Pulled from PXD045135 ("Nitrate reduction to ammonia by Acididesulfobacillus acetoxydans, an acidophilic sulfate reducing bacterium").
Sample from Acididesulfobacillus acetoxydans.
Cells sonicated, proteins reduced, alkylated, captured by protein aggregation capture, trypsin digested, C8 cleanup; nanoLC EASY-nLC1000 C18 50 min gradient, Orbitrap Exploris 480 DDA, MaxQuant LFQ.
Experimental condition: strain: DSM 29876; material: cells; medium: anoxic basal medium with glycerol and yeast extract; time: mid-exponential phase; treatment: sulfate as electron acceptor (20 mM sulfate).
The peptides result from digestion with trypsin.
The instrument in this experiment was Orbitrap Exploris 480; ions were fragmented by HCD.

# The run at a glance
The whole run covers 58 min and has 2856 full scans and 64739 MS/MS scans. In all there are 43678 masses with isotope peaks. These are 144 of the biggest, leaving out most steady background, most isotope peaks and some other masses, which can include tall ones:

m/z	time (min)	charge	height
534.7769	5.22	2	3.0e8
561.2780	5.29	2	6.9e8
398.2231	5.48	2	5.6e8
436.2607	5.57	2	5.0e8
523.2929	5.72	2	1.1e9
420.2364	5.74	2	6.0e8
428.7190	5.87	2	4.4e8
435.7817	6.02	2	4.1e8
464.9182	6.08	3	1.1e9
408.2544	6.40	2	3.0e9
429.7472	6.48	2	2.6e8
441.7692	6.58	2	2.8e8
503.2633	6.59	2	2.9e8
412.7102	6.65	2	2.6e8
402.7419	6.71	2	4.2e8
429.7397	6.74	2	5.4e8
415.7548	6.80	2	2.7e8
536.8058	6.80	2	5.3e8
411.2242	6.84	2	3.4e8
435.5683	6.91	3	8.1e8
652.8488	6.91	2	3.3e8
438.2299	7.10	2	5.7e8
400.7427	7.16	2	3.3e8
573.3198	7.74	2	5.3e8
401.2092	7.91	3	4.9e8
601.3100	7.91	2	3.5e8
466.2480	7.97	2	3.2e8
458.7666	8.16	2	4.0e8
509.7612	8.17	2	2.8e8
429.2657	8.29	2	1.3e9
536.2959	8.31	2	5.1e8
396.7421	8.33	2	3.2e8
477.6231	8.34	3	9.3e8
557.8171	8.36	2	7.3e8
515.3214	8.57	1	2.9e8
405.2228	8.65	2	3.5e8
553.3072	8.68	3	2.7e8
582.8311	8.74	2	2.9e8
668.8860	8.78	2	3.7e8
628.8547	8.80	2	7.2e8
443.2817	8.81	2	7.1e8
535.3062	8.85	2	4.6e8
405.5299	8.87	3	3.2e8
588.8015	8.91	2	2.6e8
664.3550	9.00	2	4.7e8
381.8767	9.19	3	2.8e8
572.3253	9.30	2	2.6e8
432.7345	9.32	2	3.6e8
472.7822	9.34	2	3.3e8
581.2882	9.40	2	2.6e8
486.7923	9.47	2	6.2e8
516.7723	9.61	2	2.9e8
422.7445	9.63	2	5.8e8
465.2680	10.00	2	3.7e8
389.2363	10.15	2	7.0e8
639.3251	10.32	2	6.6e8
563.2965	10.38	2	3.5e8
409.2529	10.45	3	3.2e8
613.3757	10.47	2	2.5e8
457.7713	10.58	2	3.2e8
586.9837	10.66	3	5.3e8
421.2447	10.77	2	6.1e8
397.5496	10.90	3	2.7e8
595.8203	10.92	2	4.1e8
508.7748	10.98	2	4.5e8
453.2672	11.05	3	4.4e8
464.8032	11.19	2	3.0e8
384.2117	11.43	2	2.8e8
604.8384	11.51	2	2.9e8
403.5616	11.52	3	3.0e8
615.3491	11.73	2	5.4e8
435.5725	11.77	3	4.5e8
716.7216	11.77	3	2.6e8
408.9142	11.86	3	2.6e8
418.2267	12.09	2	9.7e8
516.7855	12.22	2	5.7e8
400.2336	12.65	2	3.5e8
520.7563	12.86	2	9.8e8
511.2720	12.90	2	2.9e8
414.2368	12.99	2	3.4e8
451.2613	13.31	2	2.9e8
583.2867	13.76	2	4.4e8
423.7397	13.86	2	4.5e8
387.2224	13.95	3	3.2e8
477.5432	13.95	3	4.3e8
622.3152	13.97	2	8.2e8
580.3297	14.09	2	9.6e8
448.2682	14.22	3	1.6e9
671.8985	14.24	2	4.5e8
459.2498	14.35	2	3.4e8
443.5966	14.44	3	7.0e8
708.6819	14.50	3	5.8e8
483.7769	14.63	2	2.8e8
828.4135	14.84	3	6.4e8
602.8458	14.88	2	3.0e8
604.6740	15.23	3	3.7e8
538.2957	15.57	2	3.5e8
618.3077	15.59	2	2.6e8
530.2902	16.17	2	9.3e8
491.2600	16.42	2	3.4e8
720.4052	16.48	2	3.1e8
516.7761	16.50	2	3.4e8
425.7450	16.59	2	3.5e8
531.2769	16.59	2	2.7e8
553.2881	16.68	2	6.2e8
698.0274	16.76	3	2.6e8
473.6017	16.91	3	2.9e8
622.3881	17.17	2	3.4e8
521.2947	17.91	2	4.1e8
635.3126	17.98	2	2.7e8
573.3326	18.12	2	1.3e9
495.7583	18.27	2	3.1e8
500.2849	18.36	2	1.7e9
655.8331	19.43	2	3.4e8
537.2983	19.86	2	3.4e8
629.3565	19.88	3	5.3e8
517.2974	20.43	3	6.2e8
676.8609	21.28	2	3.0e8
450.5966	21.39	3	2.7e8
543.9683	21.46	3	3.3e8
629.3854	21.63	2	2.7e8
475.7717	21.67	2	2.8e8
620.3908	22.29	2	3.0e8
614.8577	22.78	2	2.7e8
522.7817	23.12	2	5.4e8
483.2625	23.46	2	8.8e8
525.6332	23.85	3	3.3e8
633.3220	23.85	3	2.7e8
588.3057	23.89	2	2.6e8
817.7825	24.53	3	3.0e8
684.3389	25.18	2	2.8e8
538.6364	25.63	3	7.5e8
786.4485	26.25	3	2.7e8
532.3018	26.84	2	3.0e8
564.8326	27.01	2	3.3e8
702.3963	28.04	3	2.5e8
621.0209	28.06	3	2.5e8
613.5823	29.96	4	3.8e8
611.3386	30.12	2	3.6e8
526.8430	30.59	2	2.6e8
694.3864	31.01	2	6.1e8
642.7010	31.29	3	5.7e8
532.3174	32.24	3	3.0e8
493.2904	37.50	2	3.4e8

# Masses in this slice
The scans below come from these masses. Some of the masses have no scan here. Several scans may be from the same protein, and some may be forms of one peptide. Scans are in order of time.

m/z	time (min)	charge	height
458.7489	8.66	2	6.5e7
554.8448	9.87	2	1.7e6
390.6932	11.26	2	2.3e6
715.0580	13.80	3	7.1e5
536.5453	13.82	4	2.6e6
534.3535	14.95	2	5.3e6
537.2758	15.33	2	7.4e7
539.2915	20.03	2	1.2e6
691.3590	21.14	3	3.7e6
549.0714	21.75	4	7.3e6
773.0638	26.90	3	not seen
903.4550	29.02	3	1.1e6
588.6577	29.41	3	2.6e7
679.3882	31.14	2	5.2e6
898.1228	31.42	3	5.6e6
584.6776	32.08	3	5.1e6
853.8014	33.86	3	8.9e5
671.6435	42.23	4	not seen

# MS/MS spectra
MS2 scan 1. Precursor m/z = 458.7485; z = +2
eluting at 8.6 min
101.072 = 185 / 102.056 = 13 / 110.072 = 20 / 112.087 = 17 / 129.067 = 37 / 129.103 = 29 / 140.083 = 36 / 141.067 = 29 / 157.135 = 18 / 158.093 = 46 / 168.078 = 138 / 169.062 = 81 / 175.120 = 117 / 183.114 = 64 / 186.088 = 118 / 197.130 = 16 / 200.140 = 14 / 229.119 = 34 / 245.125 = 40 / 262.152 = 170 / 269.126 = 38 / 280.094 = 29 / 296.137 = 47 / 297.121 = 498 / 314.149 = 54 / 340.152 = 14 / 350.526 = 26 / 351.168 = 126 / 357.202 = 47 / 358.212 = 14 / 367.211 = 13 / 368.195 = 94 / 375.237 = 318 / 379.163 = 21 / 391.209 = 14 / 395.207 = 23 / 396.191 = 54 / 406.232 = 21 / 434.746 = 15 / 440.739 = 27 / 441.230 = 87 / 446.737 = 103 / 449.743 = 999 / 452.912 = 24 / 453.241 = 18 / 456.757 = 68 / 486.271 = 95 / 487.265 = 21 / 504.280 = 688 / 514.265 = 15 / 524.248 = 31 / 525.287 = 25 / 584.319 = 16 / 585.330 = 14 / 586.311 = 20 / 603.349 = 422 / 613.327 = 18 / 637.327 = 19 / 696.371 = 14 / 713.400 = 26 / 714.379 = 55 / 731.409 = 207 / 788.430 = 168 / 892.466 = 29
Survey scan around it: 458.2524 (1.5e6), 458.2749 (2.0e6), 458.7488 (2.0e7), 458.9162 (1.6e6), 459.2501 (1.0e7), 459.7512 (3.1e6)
Matches:
#1 QGQVELSR | 0.99
Source protein: Aldehyde ferredoxin oxidoreductase (DEACI_1412, A0A8S0WN67)
Peak labels:
| m/z | ion |
|---|---|
| 175.120 | y1 |
| 262.152 | y2 |
| 375.237 | y3 |
| 504.280 | y4 |
| 603.349 | y5 |
| 731.409 | y6 |
| 788.430 | y7 |
| 186.088 | b2 |
| 314.149 | b3 |
| 245.125 | y2-NH3 |
| 358.212 | y3-NH3 |
| 486.271 | y4-H2O |
| 713.400 | y6-H2O |
| 714.379 | y6-NH3 |
| 357.202 | y6-H2O^2+ |
| 168.078 | b2-H2O |
| 169.062 | b2-NH3 |
| 296.137 | b3-H2O |
| 297.121 | b3-NH3 |
| 395.207 | b4-H2O |
| 396.191 | b4-NH3 |
| 524.248 | b5-H2O |
| 101.072 | a1 |
| 158.093 | a2 |
| 449.743 | prec-H2O^2+ |
| 229.119 | VE internal |
| 102.056 | E immonium |
| 112.087 | R-NH3 immonium |

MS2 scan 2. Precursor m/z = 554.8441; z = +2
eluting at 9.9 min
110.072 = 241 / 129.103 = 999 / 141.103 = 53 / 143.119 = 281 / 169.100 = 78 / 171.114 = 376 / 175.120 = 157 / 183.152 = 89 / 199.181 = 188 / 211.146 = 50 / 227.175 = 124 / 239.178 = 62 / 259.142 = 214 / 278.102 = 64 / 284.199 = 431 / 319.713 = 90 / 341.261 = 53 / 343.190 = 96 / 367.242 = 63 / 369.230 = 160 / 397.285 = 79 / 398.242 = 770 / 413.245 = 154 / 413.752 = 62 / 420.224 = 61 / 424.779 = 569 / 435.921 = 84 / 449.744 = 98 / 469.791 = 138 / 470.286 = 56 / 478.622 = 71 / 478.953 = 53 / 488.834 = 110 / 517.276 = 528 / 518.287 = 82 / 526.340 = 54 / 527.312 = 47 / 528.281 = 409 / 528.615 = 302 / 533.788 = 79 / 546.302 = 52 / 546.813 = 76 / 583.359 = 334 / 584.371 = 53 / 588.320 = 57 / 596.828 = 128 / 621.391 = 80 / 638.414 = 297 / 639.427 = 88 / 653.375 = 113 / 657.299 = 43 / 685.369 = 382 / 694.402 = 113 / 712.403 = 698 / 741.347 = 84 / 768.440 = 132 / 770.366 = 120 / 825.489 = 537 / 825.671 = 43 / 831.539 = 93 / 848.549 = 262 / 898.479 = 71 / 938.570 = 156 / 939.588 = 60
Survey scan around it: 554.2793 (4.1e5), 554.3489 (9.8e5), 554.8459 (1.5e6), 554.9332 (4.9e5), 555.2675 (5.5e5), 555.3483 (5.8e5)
Matches:
#1 AVIIEGKPPGK | 0.99
Source protein: Aldehyde ferredoxin oxidoreductase (DEACI_1412, A0A8S0WN67)
Peak labels:
| m/z | ion |
|---|---|
| 398.242 | y4 |
| 526.340 | y5 |
| 583.359 | y6 |
| 712.403 | y7 |
| 825.489 | y8 |
| 413.245 | y8^2+ |
| 938.570 | y9 |
| 469.791 | y9^2+ |
| 171.114 | b2 |
| 284.199 | b3 |
| 397.285 | b4 |
| 129.103 | y1-H2O |
| 143.119 | a2 |

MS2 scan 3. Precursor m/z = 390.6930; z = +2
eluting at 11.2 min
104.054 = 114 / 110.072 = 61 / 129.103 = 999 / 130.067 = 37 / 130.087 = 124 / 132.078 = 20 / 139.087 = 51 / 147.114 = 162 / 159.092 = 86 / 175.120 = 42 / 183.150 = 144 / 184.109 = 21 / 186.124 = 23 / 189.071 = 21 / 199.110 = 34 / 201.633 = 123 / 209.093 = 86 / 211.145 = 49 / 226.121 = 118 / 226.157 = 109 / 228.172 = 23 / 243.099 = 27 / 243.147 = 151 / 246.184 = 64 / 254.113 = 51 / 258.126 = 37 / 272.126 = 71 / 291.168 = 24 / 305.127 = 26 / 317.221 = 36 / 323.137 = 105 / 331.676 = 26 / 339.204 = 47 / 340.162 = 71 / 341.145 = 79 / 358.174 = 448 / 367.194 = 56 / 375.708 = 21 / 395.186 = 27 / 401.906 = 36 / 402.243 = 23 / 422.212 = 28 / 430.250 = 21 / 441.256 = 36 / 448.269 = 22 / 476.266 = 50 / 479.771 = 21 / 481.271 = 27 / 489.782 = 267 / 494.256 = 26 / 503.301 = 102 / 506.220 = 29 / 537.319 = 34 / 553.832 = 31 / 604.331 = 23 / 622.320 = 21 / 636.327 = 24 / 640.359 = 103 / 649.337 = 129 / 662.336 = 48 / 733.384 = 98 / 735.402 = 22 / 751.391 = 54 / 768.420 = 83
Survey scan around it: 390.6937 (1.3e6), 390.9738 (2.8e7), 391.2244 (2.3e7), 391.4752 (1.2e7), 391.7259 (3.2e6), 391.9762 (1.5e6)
Matches:
#1 MGAVMGSK | 0.75
#2 another sequence or form | 0.25
Source protein: Aldehyde ferredoxin oxidoreductase (DEACI_1412, A0A8S0WN67), if the peptide is right
Peak labels:
| m/z | ion |
|---|---|
| 147.114 | y1 |
| 291.168 | y3 |
| 422.212 | y4 |
| 649.337 | y7 |
| 189.071 | b2 |
| 129.103 | y1-H2O |
| 130.087 | y1-NH3 |
| 104.054 | M immonium |

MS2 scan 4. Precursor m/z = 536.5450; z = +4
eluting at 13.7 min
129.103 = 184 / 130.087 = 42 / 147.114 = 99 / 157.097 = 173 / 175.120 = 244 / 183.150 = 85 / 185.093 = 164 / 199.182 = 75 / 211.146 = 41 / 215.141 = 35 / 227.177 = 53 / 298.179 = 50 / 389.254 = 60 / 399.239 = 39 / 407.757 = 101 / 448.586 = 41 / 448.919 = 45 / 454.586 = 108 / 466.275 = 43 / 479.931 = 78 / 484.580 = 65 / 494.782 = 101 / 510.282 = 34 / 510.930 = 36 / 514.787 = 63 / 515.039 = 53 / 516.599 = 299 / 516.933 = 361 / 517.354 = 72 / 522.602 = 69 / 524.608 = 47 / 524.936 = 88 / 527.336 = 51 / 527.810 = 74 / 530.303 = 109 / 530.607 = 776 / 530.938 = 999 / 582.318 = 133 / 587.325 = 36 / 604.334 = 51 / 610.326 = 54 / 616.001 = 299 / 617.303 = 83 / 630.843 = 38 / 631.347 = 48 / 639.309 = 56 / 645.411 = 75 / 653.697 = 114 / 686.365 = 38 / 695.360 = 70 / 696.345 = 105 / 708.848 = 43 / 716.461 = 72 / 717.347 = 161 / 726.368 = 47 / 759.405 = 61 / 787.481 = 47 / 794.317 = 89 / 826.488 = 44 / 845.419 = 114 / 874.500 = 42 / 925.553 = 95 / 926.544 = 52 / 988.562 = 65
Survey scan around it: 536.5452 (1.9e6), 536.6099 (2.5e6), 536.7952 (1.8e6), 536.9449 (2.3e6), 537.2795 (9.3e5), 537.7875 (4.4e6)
Matches:
#1 SPLTGGIKESNAGGSAAQKLTR | 0.99
Source protein: Aldehyde ferredoxin oxidoreductase (DEACI_1412, A0A8S0WN67)
Peak labels:
| m/z | ion |
|---|---|
| 175.120 | y1 |
| 389.254 | y3 |
| 517.354 | y4 |
| 645.411 | y5 |
| 787.481 | y7 |
| 466.275 | y9^2+ |
| 988.562 | y10 |
| 494.782 | y10^2+ |
| 530.303 | y11^2+ |
| 587.325 | y12^2+ |
| 630.843 | y13^2+ |
| 695.360 | y14^2+ |
| 759.405 | y15^2+ |
| 582.318 | y18^3+ |
| 616.001 | y19^3+ |
| 653.697 | y20^3+ |
| 514.787 | y21^4+ |
| 185.093 | b2 |
| 298.179 | b3 |
| 686.365 | y14-H2O^2+ |
| 157.097 | a2 |
| 399.239 | AAQK internal |
| 515.039 | y21^4+ 13C |
| 631.347 | y13^2+ 13C |

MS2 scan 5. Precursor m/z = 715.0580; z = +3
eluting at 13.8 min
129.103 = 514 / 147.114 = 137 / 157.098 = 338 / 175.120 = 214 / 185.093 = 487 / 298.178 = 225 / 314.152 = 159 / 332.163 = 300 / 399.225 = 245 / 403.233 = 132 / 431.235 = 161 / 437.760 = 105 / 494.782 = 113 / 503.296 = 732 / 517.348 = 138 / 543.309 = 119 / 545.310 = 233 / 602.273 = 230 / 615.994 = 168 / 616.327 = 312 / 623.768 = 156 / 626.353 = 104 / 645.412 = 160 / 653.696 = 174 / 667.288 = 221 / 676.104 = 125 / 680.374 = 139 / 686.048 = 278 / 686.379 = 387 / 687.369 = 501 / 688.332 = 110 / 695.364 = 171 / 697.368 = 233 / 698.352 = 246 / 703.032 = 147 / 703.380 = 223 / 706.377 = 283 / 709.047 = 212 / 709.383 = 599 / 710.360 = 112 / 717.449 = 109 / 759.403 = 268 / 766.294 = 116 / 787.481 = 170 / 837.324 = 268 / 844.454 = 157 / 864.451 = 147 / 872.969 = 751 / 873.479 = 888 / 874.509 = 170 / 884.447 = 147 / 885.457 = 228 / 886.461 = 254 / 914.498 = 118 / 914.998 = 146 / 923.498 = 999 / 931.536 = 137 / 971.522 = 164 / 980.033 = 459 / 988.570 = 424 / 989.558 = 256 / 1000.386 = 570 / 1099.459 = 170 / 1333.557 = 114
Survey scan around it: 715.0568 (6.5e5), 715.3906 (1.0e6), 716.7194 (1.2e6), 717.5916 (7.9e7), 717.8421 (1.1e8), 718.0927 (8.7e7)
Same neutral mass as scan 4, at another charge and at about the same time. The peaks in common include scan 4's y4, y5, y7, y10, y10^2+, y14^2+, y15^2+ and y20^3+.
Matches:
#1 SPLTGGIKESNAGGSAAQKLTR | 0.99
Source protein: Aldehyde ferredoxin oxidoreductase (DEACI_1412, A0A8S0WN67)
Peak labels:
| m/z | ion |
|---|---|
| 175.120 | y1 |
| 517.348 | y4 |
| 645.412 | y5 |
| 787.481 | y7 |
| 874.509 | y8 |
| 437.760 | y8^2+ |
| 931.536 | y9 |
| 988.570 | y10 |
| 494.782 | y10^2+ |
| 695.364 | y14^2+ |
| 759.403 | y15^2+ |
| 844.454 | y17^2+ |
| 872.969 | y18^2+ |
| 923.498 | y19^2+ |
| 980.033 | y20^2+ |
| 653.696 | y20^3+ |
| 686.048 | y21^3+ |
| 185.093 | b2 |
| 298.178 | b3 |
| 399.225 | b4 |
| 626.353 | b7 |
| 914.498 | y9-NH3 |
| 971.522 | y10-NH3 |
| 864.451 | y18-NH3^2+ |
| 157.098 | a2 |
| 709.047 | prec-H2O^3+ |
| 709.383 | prec-NH3^3+ |
| 686.379 | y21^3+ 13C |

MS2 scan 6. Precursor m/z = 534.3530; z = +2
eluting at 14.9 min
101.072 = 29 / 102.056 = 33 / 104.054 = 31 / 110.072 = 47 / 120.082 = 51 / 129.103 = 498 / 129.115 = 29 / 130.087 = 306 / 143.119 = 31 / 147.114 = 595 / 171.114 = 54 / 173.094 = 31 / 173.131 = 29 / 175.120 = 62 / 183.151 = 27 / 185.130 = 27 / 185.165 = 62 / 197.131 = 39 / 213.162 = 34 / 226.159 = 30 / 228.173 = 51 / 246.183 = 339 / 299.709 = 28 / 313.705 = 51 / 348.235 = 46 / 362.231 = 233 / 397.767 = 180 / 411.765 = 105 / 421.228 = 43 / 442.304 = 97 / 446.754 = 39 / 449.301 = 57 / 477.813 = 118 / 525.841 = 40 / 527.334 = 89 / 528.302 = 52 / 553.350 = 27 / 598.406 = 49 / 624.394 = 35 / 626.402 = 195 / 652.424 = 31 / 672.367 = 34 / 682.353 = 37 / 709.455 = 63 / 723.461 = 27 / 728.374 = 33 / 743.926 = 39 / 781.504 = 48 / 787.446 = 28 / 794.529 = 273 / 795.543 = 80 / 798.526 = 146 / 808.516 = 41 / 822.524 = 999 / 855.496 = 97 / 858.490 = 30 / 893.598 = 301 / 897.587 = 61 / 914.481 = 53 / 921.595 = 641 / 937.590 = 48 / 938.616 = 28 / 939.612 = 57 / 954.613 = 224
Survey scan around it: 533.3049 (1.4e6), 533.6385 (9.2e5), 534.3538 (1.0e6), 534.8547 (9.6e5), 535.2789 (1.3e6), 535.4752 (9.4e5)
Matches:
#1 LGVTRVPVVK | 0.99
Source protein: Aldehyde ferredoxin oxidoreductase (DEACI_1412, A0A8S0WN67)
Peak labels:
| m/z | ion |
|---|---|
| 147.114 | y1 |
| 246.183 | y2 |
| 442.304 | y4 |
| 798.526 | y7 |
| 897.587 | y8 |
| 449.301 | y8^2+ |
| 954.613 | y9 |
| 477.813 | y9^2+ |
| 171.114 | b2 |
| 527.334 | b5 |
| 626.402 | b6 |
| 313.705 | b6^2+ |
| 723.461 | b7 |
| 362.231 | b7^2+ |
| 822.524 | b8 |
| 411.765 | b8^2+ |
| 921.595 | b9 |
| 129.103 | y1-H2O |
| 130.087 | y1-NH3 |
| 228.173 | y2-H2O |
| 781.504 | y7-NH3 |
| 937.590 | y9-NH3 |
| 143.119 | a2 |
| 598.406 | a6 |
| 794.529 | a8 |
| 893.598 | a9 |
| 525.841 | prec-NH3^2+ |
| 197.131 | VP internal |
| 129.115 | R immonium |

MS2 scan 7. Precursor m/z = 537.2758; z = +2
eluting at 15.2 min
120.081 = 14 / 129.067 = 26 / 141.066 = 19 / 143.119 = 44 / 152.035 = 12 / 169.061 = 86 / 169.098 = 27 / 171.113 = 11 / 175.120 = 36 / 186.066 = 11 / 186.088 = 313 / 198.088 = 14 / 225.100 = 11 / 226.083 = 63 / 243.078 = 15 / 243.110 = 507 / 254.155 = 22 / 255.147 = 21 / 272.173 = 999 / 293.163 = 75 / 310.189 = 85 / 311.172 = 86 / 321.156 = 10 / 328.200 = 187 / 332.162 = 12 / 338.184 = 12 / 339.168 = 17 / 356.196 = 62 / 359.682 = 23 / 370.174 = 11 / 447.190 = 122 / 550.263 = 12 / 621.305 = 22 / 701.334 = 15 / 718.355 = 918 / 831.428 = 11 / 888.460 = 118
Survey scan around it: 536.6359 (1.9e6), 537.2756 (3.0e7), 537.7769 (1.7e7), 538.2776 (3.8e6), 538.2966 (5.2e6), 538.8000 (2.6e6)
Matches:
#1 GQGIPAYDPR | 0.99
Source protein: Aldehyde ferredoxin oxidoreductase (DEACI_1412, A0A8S0WN67)
Peak labels:
| m/z | ion |
|---|---|
| 175.120 | y1 |
| 272.173 | y2 |
| 550.263 | y4 |
| 621.305 | y5 |
| 718.355 | y6 |
| 359.682 | y6^2+ |
| 888.460 | y8 |
| 186.088 | b2 |
| 243.110 | b3 |
| 356.196 | b4 |
| 255.147 | y2-NH3 |
| 370.174 | y3-NH3 |
| 701.334 | y6-NH3 |
| 169.061 | b2-NH3 |
| 225.100 | b3-H2O |
| 226.083 | b3-NH3 |
| 338.184 | b4-H2O |
| 339.168 | b4-NH3 |
| 328.200 | a4 |
| 143.119 | GI-CO internal |
| 169.098 | PA internal |
| 171.113 | GI internal |
| 332.162 | PAY internal |
| 447.190 | PAYD internal |

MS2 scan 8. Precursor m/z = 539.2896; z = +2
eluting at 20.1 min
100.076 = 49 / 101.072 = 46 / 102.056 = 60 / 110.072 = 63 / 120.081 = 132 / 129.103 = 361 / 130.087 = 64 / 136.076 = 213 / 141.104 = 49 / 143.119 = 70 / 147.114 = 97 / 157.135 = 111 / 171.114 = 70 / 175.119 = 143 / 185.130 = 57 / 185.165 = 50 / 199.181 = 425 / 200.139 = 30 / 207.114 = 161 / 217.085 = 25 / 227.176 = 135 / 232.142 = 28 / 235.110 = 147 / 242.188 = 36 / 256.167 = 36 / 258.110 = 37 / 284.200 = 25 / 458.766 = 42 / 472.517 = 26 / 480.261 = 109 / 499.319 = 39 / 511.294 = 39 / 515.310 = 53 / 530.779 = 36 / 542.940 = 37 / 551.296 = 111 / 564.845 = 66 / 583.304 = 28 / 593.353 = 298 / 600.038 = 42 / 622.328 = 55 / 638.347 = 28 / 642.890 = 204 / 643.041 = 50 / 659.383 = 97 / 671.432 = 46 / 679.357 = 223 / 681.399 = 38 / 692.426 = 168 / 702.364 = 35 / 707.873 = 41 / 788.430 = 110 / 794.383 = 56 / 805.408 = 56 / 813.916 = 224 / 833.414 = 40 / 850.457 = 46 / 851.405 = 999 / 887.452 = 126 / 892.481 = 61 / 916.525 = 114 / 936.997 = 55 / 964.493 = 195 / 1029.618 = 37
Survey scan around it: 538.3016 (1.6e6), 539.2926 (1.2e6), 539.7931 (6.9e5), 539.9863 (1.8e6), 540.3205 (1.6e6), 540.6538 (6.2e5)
Matches:
#1 ILGN[Deamidated]GAAFTGR | 0.99
Source protein: Aldehyde ferredoxin oxidoreductase (DEACI_1412, A0A8S0WN67)
Peak labels:
| m/z | ion |
|---|---|
| 175.119 | y1 |
| 232.142 | y2 |
| 480.261 | y4 |
| 551.296 | y5 |
| 622.328 | y6 |
| 679.357 | y7 |
| 794.383 | y8 |
| 851.405 | y9 |
| 964.493 | y10 |
| 227.176 | b2 |
| 284.200 | b3 |
| 199.181 | a2 |
| 530.779 | prec-NH3^2+ |
| 120.081 | F immonium |

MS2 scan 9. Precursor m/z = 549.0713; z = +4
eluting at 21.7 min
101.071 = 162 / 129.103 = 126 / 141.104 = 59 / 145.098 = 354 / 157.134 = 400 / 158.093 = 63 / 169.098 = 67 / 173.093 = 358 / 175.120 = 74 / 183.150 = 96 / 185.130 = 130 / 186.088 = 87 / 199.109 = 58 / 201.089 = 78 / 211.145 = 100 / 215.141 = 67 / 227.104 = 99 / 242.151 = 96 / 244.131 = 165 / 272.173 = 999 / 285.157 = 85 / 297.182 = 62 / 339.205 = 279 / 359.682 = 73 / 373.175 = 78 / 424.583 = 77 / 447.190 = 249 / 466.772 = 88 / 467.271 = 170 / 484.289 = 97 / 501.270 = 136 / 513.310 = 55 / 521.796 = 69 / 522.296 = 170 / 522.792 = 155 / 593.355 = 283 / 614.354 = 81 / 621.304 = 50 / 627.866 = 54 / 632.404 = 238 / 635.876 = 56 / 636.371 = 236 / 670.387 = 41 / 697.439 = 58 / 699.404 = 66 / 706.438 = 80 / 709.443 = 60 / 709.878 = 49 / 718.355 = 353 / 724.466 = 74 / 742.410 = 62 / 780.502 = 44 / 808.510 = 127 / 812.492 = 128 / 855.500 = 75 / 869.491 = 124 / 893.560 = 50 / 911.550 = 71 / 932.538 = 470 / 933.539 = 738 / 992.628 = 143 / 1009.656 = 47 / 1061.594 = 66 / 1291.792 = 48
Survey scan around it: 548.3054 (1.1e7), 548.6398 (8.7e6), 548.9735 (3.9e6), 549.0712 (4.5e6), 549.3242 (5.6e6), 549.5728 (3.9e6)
Compared with scan 7, this peptide measures about 1119.72 Da heavier. Recurring here: scan 7's y1, y2, y5, y6 and y6^2+.
Matches:
#1 ALGVTRVPVVKGQGIPAYDPR | 0.99
Source protein: Aldehyde ferredoxin oxidoreductase (DEACI_1412, A0A8S0WN67)
Peak labels:
| m/z | ion |
|---|---|
| 175.120 | y1 |
| 272.173 | y2 |
| 621.304 | y5 |
| 718.355 | y6 |
| 359.682 | y6^2+ |
| 670.387 | y19^3+ |
| 185.130 | b2 |
| 242.151 | b3 |
| 697.439 | b7 |
| 893.560 | b9 |
| 992.628 | b10 |
| 158.093 | y1-NH3 |
| 157.134 | a2 |
| 339.205 | GIPA internal |
| 447.190 | PAYD internal |
| 101.071 | Q immonium |
Apparently also in the isolation window: TAAEPLQPELPAHLR (3+), giving b2 173.093, b3 244.131, b4 373.175, y5 593.355, y6 706.438, y8 932.538

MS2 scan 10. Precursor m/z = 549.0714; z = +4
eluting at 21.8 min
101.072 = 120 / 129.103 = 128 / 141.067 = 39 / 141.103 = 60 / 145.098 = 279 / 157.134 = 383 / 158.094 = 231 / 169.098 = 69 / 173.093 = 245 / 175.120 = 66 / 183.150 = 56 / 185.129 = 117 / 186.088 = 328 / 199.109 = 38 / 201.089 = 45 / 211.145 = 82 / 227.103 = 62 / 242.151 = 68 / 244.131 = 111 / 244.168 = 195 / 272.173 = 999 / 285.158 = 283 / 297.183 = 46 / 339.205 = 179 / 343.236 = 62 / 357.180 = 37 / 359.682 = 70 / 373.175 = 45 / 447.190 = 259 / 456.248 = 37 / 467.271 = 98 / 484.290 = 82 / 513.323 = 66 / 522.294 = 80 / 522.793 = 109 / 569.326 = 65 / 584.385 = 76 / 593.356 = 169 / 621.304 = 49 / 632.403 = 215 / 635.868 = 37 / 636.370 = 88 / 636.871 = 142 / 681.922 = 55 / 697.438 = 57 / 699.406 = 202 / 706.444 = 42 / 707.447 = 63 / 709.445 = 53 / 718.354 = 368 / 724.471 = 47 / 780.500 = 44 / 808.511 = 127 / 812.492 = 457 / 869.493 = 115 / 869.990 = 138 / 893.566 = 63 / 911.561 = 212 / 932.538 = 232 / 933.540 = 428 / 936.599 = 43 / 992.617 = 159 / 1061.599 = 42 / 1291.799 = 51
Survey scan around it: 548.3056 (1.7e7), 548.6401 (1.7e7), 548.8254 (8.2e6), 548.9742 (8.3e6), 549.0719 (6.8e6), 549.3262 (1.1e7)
Same precursor as scan 9 and at about the same time. Shared peaks include that scan's b3, b7, b9, y1, y2, y5, y6 and y6^2+.
Matches:
#1 ALGVTRVPVVKGQGIPAYDPR | 0.99
Source protein: Aldehyde ferredoxin oxidoreductase (DEACI_1412, A0A8S0WN67)
Peak labels:
| m/z | ion |
|---|---|
| 175.120 | y1 |
| 272.173 | y2 |
| 621.304 | y5 |
| 718.354 | y6 |
| 359.682 | y6^2+ |
| 185.129 | b2 |
| 242.151 | b3 |
| 697.438 | b7 |
| 893.566 | b9 |
| 681.922 | b14^2+ |
| 158.094 | y1-NH3 |
| 157.134 | a2 |
| 339.205 | GIPA internal |
| 447.190 | PAYD internal |
| 101.072 | Q immonium |
Apparently also in the isolation window: NAVLDAGIVPK (2+), giving b2 186.088, y2 244.168, b3 285.158, y3 343.236, y7 699.406, y8 812.492, y9 911.561

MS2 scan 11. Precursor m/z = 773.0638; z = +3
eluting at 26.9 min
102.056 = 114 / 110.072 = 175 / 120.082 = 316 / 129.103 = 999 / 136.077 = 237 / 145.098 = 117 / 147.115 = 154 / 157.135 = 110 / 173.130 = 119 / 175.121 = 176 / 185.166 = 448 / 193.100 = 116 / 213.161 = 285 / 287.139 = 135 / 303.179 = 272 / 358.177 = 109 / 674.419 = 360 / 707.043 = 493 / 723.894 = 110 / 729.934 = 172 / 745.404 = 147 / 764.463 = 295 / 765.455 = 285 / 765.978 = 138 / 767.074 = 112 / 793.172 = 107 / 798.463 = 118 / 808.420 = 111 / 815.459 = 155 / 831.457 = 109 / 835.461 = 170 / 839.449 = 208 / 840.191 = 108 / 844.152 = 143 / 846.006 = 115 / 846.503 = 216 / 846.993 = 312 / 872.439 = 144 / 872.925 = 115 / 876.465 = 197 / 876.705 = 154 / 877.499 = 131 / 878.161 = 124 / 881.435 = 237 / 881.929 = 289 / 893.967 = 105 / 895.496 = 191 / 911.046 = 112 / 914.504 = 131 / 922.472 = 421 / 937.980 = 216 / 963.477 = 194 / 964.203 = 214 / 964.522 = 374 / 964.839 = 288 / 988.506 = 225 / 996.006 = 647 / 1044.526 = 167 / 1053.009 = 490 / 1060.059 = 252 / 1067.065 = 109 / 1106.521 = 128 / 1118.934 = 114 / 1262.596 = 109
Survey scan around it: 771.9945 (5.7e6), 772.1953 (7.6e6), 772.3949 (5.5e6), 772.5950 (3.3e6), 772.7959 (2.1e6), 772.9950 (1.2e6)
Matches:
#1 VLETIEQELGVKDGGTTEDQR | 0.90
Source protein: NADH-quinone oxidoreductase subunit E-like (DEACI_0616, A0A8S0WX46)
Peak labels:
| m/z | ion |
|---|---|
| 175.121 | y1 |
| 303.179 | y2 |
| 1106.521 | y10 |
| 1262.596 | y12 |
| 881.435 | y16^2+ |
| 937.980 | y17^2+ |
| 988.506 | y18^2+ |
| 1053.009 | y19^2+ |
| 213.161 | b2 |
| 872.925 | y16-NH3^2+ |
| 185.166 | a2 |
| 102.056 | E immonium |
| 881.929 | y16^2+ 13C |

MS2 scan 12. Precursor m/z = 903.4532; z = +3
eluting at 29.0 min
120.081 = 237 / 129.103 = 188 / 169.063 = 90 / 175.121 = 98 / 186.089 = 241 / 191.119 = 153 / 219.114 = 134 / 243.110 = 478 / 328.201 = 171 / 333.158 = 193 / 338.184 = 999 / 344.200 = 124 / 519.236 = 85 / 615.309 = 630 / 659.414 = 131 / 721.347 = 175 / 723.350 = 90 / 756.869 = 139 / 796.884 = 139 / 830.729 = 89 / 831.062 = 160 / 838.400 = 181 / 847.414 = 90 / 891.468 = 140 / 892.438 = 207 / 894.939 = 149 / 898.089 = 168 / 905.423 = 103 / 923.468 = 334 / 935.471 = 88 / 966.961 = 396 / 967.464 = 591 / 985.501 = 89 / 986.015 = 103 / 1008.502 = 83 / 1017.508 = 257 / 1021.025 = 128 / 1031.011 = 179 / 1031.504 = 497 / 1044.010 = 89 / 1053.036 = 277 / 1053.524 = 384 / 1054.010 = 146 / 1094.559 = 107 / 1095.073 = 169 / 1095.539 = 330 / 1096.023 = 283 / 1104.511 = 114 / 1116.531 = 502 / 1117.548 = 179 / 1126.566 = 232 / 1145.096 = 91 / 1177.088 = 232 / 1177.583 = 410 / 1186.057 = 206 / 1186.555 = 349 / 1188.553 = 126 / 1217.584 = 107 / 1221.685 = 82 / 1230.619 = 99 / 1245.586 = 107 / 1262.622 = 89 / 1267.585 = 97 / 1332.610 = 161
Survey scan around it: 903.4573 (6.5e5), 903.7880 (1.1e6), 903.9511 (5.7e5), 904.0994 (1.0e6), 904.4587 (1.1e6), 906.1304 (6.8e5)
Matches:
#1 GQGLTFATSPM[Oxidation]GADHTAGYAVTANILK | 0.90
Source protein: Aldehyde ferredoxin oxidoreductase (DEACI_1412, A0A8S0WN67)
Peak labels:
| m/z | ion |
|---|---|
| 659.414 | y6 |
| 1221.685 | y12 |
| 923.468 | y18^2+ |
| 1017.508 | y20^2+ |
| 1053.036 | y21^2+ |
| 1126.566 | y22^2+ |
| 1177.088 | y23^2+ |
| 186.089 | b2 |
| 243.110 | b3 |
| 129.103 | y1-H2O |
| 891.468 | y18-CH4SO^2+ |
| 1008.502 | y20-H2O^2+ |
| 1021.025 | y21-CH4SO^2+ |
| 1094.559 | y22-CH4SO^2+ |
| 1117.548 | y22-H2O^2+ |
| 169.063 | b2-NH3 |
| 338.184 | b4-H2O |
| 1332.610 | b14-H2O |
| 120.081 | F immonium |
| 1177.583 | y23^2+ 13C |
Apparently also in the isolation window: AFNWEKEQYAPDFPVGYGRDYR (3+), giving y1 175.121, b2 219.114, b3 333.158, b4 519.236, b7 905.423, b10 1267.585

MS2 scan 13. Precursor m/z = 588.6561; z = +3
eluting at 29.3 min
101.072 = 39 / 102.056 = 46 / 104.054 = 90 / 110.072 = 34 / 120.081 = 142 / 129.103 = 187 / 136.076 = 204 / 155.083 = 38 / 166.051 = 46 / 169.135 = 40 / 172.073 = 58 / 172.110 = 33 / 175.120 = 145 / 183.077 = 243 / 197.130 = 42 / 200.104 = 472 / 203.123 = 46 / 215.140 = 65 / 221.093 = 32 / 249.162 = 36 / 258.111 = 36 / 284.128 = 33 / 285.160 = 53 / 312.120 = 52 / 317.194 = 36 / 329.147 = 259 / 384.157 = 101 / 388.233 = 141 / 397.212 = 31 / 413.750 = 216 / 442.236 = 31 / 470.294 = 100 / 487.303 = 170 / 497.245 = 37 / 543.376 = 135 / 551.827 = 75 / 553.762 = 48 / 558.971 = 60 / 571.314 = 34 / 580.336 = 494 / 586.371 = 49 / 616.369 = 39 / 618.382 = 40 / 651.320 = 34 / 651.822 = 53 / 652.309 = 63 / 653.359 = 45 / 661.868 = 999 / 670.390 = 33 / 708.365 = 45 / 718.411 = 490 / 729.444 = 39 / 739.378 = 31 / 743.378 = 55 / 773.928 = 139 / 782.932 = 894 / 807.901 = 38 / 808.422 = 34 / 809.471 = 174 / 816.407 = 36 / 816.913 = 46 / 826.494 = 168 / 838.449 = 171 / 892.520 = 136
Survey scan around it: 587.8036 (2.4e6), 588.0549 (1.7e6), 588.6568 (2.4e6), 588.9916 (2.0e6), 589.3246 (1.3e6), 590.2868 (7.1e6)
Matches:
#1 AQEIYGYLPADVLRR | 0.99
Source protein: NADH-quinone oxidoreductase subunit E-like (DEACI_0616, A0A8S0WX46)
Peak labels:
| m/z | ion |
|---|---|
| 175.120 | y1 |
| 543.376 | y4 |
| 729.444 | y6 |
| 826.494 | y7 |
| 413.750 | y7^2+ |
| 470.294 | y8^2+ |
| 551.827 | y9^2+ |
| 580.336 | y10^2+ |
| 661.868 | y11^2+ |
| 718.411 | y12^2+ |
| 782.932 | y13^2+ |
| 200.104 | b2 |
| 329.147 | b3 |
| 442.236 | b4 |
| 809.471 | y7-NH3 |
| 653.359 | y11-NH3^2+ |
| 773.928 | y13-H2O^2+ |
| 838.449 | y14-NH3^2+ |
| 183.077 | b2-NH3 |
| 312.120 | b3-NH3 |
| 172.110 | a2 |
| 221.093 | YG internal |
| 258.111 | QE internal |
| 284.128 | PAD internal |
| 384.157 | YGY internal |
| 397.212 | LPAD internal |
| 497.245 | IYGY internal |
| 101.072 | Q immonium |
| 102.056 | E immonium |
| 136.076 | Y immonium |
Apparently also in the isolation window: MVNIAMHGHNPVLSEMVVAAAR (4+), giving y3 317.194, y4 388.233, y5 487.303, y6 586.371

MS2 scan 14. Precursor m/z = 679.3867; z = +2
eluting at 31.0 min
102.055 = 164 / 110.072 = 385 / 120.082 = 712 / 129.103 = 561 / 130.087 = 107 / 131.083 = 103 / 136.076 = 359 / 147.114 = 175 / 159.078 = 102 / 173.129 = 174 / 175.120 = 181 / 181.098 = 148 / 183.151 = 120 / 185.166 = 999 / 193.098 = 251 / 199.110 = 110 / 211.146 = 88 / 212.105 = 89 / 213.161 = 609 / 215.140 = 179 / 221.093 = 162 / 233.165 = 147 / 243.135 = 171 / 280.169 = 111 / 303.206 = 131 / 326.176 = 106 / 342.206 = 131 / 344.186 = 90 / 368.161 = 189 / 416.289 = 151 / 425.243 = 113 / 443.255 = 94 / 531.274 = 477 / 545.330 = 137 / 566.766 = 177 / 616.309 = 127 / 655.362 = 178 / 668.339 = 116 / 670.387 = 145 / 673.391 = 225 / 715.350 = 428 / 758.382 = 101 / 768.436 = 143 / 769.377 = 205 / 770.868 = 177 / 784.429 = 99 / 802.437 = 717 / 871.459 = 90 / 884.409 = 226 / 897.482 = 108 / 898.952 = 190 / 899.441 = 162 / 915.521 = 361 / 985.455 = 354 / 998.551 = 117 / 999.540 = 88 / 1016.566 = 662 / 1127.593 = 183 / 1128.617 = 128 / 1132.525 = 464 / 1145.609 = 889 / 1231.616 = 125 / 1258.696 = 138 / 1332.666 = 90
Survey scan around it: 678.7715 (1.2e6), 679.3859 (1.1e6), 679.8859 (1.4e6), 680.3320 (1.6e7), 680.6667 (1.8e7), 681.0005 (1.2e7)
Matches:
#1 VLETIEQELGVK | 0.99
Source protein: NADH-quinone oxidoreductase subunit E-like (DEACI_0616, A0A8S0WX46)
Peak labels:
| m/z | ion |
|---|---|
| 147.114 | y1 |
| 303.206 | y3 |
| 416.289 | y4 |
| 545.330 | y5 |
| 673.391 | y6 |
| 802.437 | y7 |
| 915.521 | y8 |
| 1016.566 | y9 |
| 1145.609 | y10 |
| 1258.696 | y11 |
| 213.161 | b2 |
| 342.206 | b3 |
| 443.255 | b4 |
| 129.103 | y1-H2O |
| 130.087 | y1-NH3 |
| 784.429 | y7-H2O |
| 998.551 | y9-H2O |
| 999.540 | y9-NH3 |
| 1127.593 | y10-H2O |
| 425.243 | b4-H2O |
| 185.166 | a2 |
| 670.387 | prec-H2O^2+ |
| 215.140 | TI internal |
| 243.135 | LE internal |
| 326.176 | LET-H2O internal |
| 344.186 | LET internal |
| 102.055 | E immonium |
Apparently also in the isolation window: GYFLEPTVFTDTHPQMR (3+), giving y1 175.120, b2 221.093, b3 368.161, y4 531.274, y6 769.377, y7 884.409, y8 985.455, y9 1132.525

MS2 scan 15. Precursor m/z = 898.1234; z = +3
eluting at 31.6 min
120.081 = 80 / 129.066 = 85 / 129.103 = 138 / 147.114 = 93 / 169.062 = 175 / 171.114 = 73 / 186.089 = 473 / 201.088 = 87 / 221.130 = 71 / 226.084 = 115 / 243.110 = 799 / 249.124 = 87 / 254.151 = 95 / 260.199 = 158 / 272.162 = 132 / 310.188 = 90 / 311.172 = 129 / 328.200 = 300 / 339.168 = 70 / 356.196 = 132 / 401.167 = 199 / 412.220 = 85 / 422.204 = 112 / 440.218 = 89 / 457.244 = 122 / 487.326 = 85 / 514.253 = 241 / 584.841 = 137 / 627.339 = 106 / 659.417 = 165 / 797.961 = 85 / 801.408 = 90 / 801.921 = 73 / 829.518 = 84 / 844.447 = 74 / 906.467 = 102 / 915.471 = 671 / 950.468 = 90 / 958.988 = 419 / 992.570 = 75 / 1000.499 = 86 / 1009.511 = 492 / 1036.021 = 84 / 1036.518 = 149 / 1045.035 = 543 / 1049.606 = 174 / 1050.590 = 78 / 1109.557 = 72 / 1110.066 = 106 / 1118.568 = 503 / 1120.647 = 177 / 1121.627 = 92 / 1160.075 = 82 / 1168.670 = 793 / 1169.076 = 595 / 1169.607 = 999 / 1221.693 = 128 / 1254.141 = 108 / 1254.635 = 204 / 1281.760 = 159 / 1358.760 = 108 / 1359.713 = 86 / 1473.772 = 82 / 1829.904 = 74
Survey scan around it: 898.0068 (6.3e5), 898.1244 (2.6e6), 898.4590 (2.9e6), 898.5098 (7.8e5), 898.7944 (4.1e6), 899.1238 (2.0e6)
Relative to scan 12, this peptide measures about 15.99 Da lighter. Shared peaks include that scan's b2, b3, y6 and y12. Moved by the same mass, divided by the ion's charge: scan 12's y18^2+ to 915.471, y20^2+ to 1009.511, y21^2+ to 1045.035, y22^2+ to 1118.568, y23^2+ to 1169.076.
Matches:
#1 GQGLTFATSPMGADHTAGYAVTANILK | 0.99
Source protein: Aldehyde ferredoxin oxidoreductase (DEACI_1412, A0A8S0WN67)
Peak labels:
| m/z | ion |
|---|---|
| 147.114 | y1 |
| 260.199 | y2 |
| 487.326 | y4 |
| 659.417 | y6 |
| 829.518 | y8 |
| 1049.606 | y10 |
| 1120.647 | y11 |
| 1221.693 | y12 |
| 1358.760 | y13 |
| 1473.772 | y14 |
| 915.471 | y18^2+ |
| 958.988 | y19^2+ |
| 1009.511 | y20^2+ |
| 1045.035 | y21^2+ |
| 1118.568 | y22^2+ |
| 1169.076 | y23^2+ |
| 1254.141 | y25^2+ |
| 186.089 | b2 |
| 243.110 | b3 |
| 356.196 | b4 |
| 457.244 | b5 |
| 129.103 | y1-H2O |
| 906.467 | y18-H2O^2+ |
| 950.468 | y19-NH3^2+ |
| 1000.499 | y20-H2O^2+ |
| 1036.021 | y21-H2O^2+ |
| 1036.518 | y21-NH3^2+ |
| 1109.557 | y22-H2O^2+ |
| 1160.075 | y23-H2O^2+ |
| 169.062 | b2-NH3 |
| 226.084 | b3-NH3 |
| 339.168 | b4-NH3 |
| 440.218 | b5-NH3 |
| 328.200 | a4 |
| 129.066 | GA internal |
| 171.114 | GL internal |
| 221.130 | TF-CO internal |
| 249.124 | TF internal |
| 254.151 | GLT-H2O internal |
| 272.162 | GLT internal |
| 120.081 | F immonium |
| 1110.066 | y22-H2O^2+ 13C |
| 1254.635 | y25^2+ 13C |
Apparently also in the isolation window: AEAEILPKVEELAGVAR (2+), giving b2 201.088, b4 401.167, b5 514.253, b6 627.339, y11 1168.670, y12 1281.760

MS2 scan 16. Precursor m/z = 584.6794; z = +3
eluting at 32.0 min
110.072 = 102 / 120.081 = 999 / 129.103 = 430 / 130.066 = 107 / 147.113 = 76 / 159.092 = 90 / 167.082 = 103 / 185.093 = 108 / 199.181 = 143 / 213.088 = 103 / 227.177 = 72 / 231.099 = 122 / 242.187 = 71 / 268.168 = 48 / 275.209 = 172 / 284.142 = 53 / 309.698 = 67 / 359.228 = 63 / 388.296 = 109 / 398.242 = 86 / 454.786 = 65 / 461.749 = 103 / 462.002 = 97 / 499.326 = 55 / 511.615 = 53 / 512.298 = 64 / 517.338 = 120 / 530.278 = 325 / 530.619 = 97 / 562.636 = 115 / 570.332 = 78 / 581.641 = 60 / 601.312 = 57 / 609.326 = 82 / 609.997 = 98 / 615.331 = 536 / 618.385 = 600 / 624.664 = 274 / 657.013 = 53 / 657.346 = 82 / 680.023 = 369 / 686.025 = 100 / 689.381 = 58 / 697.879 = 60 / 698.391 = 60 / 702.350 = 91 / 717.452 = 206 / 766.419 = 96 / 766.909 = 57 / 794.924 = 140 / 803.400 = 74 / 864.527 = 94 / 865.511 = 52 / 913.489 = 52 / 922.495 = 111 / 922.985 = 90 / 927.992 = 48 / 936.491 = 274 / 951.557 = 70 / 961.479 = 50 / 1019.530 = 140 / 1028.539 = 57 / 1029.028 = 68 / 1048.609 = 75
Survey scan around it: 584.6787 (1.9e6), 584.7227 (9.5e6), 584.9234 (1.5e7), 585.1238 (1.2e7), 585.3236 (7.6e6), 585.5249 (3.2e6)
Matches:
#1 LILAPGLLSATTAPNSGR | 0.90
Source protein: Aldehyde ferredoxin oxidoreductase (DEACI_1412, A0A8S0WN67)
Peak labels:
| m/z | ion |
|---|---|
| 530.278 | y5 |
| 601.312 | y6 |
| 702.350 | y7 |
| 803.400 | y8 |
| 961.479 | y10 |
| 227.177 | b2 |
| 697.879 | y15-H2O^2+ |
| 199.181 | a2 |

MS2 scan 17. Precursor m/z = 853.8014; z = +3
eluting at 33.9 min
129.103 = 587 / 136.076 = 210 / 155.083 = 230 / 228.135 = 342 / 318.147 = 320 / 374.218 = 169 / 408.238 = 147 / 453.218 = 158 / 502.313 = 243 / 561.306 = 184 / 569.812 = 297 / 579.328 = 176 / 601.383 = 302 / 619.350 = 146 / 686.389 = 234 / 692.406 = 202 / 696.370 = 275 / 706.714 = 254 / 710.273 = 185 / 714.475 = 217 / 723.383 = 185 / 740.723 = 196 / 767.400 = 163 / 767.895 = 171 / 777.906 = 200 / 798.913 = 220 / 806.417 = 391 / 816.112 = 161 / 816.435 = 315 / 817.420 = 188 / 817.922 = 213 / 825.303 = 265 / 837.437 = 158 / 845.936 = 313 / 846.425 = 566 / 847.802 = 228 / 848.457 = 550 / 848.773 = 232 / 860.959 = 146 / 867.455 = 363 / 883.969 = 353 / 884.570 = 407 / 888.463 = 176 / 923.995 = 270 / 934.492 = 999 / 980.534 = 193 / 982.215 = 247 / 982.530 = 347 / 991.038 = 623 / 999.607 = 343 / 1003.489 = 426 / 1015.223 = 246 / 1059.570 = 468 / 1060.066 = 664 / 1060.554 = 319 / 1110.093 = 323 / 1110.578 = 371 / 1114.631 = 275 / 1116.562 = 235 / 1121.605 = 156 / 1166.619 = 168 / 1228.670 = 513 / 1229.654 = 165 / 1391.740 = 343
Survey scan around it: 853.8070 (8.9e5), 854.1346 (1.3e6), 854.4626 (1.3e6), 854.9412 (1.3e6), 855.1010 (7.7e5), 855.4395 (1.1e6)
Matches:
#1 INLTHLTAVTEEVPPEWRALGGR | 0.99
Source protein: Aldehyde ferredoxin oxidoreductase (DEACI_1412, A0A8S0WN67)
Peak labels:
| m/z | ion |
|---|---|
| 408.238 | y7^2+ |
| 569.812 | y10^2+ |
| 619.350 | y11^2+ |
| 798.913 | y14^2+ |
| 848.457 | y15^2+ |
| 883.969 | y16^2+ |
| 934.492 | y17^2+ |
| 991.038 | y18^2+ |
| 1059.570 | y19^2+ |
| 1110.093 | y20^2+ |
| 1166.619 | y21^2+ |
| 228.135 | b2 |
| 579.328 | b5 |
| 692.406 | b6 |
| 1121.605 | y10-NH3 |
| 561.306 | y10-NH3^2+ |
| 982.530 | y18-NH3^2+ |
| 847.802 | prec-H2O^3+ |
| 1060.066 | y19^2+ 13C |
Apparently also in the isolation window: SEKTMQEKLAGELLDAANNAGGSVK (3+), giving y9 817.420, y10 888.463, y11 1003.489, y13 1229.654

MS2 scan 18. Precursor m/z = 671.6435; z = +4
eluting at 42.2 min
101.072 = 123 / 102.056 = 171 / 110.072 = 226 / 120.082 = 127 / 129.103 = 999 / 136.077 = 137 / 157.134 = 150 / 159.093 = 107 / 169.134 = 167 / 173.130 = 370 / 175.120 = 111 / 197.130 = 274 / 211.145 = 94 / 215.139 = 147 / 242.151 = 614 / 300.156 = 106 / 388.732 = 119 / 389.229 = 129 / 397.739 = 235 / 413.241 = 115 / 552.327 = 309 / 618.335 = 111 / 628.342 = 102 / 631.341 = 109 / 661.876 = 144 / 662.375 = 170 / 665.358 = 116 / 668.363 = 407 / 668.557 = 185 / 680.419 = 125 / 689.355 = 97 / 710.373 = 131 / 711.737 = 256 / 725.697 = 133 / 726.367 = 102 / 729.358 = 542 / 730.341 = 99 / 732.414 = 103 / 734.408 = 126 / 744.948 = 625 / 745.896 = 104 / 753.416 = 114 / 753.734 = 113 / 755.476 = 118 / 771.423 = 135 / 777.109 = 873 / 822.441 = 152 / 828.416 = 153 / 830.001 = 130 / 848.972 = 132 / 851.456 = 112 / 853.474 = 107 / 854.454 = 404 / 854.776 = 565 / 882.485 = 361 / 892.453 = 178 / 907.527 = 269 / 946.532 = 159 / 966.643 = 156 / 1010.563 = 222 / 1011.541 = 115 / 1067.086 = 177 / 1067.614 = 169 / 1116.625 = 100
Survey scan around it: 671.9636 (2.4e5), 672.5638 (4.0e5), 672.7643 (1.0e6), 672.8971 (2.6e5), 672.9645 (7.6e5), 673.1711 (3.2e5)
Matches:
#1 GALIPVLQKAQEIYGYLPADVLRR | 0.90
Source protein: NADH-quinone oxidoreductase subunit E-like (DEACI_0616, A0A8S0WX46)
Peak labels:
| m/z | ion |
|---|---|
| 175.120 | y1 |
| 661.876 | y11^2+ |
| 882.485 | y15^2+ |
| 946.532 | y16^2+ |
| 631.341 | y16^3+ |
| 1010.563 | y17^2+ |
| 1067.086 | y18^2+ |
| 711.737 | y18^3+ |
| 1116.625 | y19^2+ |
| 777.109 | y20^3+ |
| 242.151 | b3 |
| 101.072 | a2 |
| 102.056 | E immonium |
| 136.077 | Y immonium |
| 662.375 | y11^2+ 13C |

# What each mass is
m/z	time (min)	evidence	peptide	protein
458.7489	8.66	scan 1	QGQVELSR	Aldehyde ferredoxin oxidoreductase (A0A8S0WN67)
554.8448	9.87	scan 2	AVIIEGKPPGK	Aldehyde ferredoxin oxidoreductase (A0A8S0WN67)
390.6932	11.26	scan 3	MGAVMGSK (uncertain)	Aldehyde ferredoxin oxidoreductase (A0A8S0WN67), if the peptide is right
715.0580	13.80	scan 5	SPLTGGIKESNAGGSAAQKLTR	Aldehyde ferredoxin oxidoreductase (A0A8S0WN67)
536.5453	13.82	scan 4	SPLTGGIKESNAGGSAAQKLTR	Aldehyde ferredoxin oxidoreductase (A0A8S0WN67)
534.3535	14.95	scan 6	LGVTRVPVVK	Aldehyde ferredoxin oxidoreductase (A0A8S0WN67)
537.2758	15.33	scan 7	GQGIPAYDPR	Aldehyde ferredoxin oxidoreductase (A0A8S0WN67)
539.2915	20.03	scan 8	ILGN[Deamidated]GAAFTGR	Aldehyde ferredoxin oxidoreductase (A0A8S0WN67)
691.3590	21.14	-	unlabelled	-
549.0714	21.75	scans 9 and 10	ALGVTRVPVVKGQGIPAYDPR	Aldehyde ferredoxin oxidoreductase (A0A8S0WN67)
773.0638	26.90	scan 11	VLETIEQELGVKDGGTTEDQR	NADH-quinone oxidoreductase subunit E-like (A0A8S0WX46)
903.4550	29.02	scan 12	GQGLTFATSPM[Oxidation]GADHTAGYAVTANILK	Aldehyde ferredoxin oxidoreductase (A0A8S0WN67)
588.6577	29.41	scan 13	AQEIYGYLPADVLRR	NADH-quinone oxidoreductase subunit E-like (A0A8S0WX46)
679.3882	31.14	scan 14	VLETIEQELGVK	NADH-quinone oxidoreductase subunit E-like (A0A8S0WX46)
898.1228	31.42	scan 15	GQGLTFATSPMGADHTAGYAVTANILK	Aldehyde ferredoxin oxidoreductase (A0A8S0WN67)
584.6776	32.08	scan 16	LILAPGLLSATTAPNSGR	Aldehyde ferredoxin oxidoreductase (A0A8S0WN67)
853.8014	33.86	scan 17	INLTHLTAVTEEVPPEWRALGGR	Aldehyde ferredoxin oxidoreductase (A0A8S0WN67)
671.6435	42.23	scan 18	GALIPVLQKAQEIYGYLPADVLRR	NADH-quinone oxidoreductase subunit E-like (A0A8S0WX46)

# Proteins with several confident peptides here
- Scans 1, 2, 4, 5, 6, 7, 8, 9, 10, 12, 15, 16 and 17: 10 peptides of Aldehyde ferredoxin oxidoreductase (DEACI_1412, A0A8S0WN67). These scans cover residues 6-28, 52-69, 76-97, 102-112, 390-421, 425-451 and 462-469 of its 573 residues. Scan 3 may belong here too.
- Scans 11, 13, 14 and 18: 4 peptides of NADH-quinone oxidoreductase subunit E-like (DEACI_0616, A0A8S0WX46). These scans cover residues 28-51 and 99-119 of its 160 residues.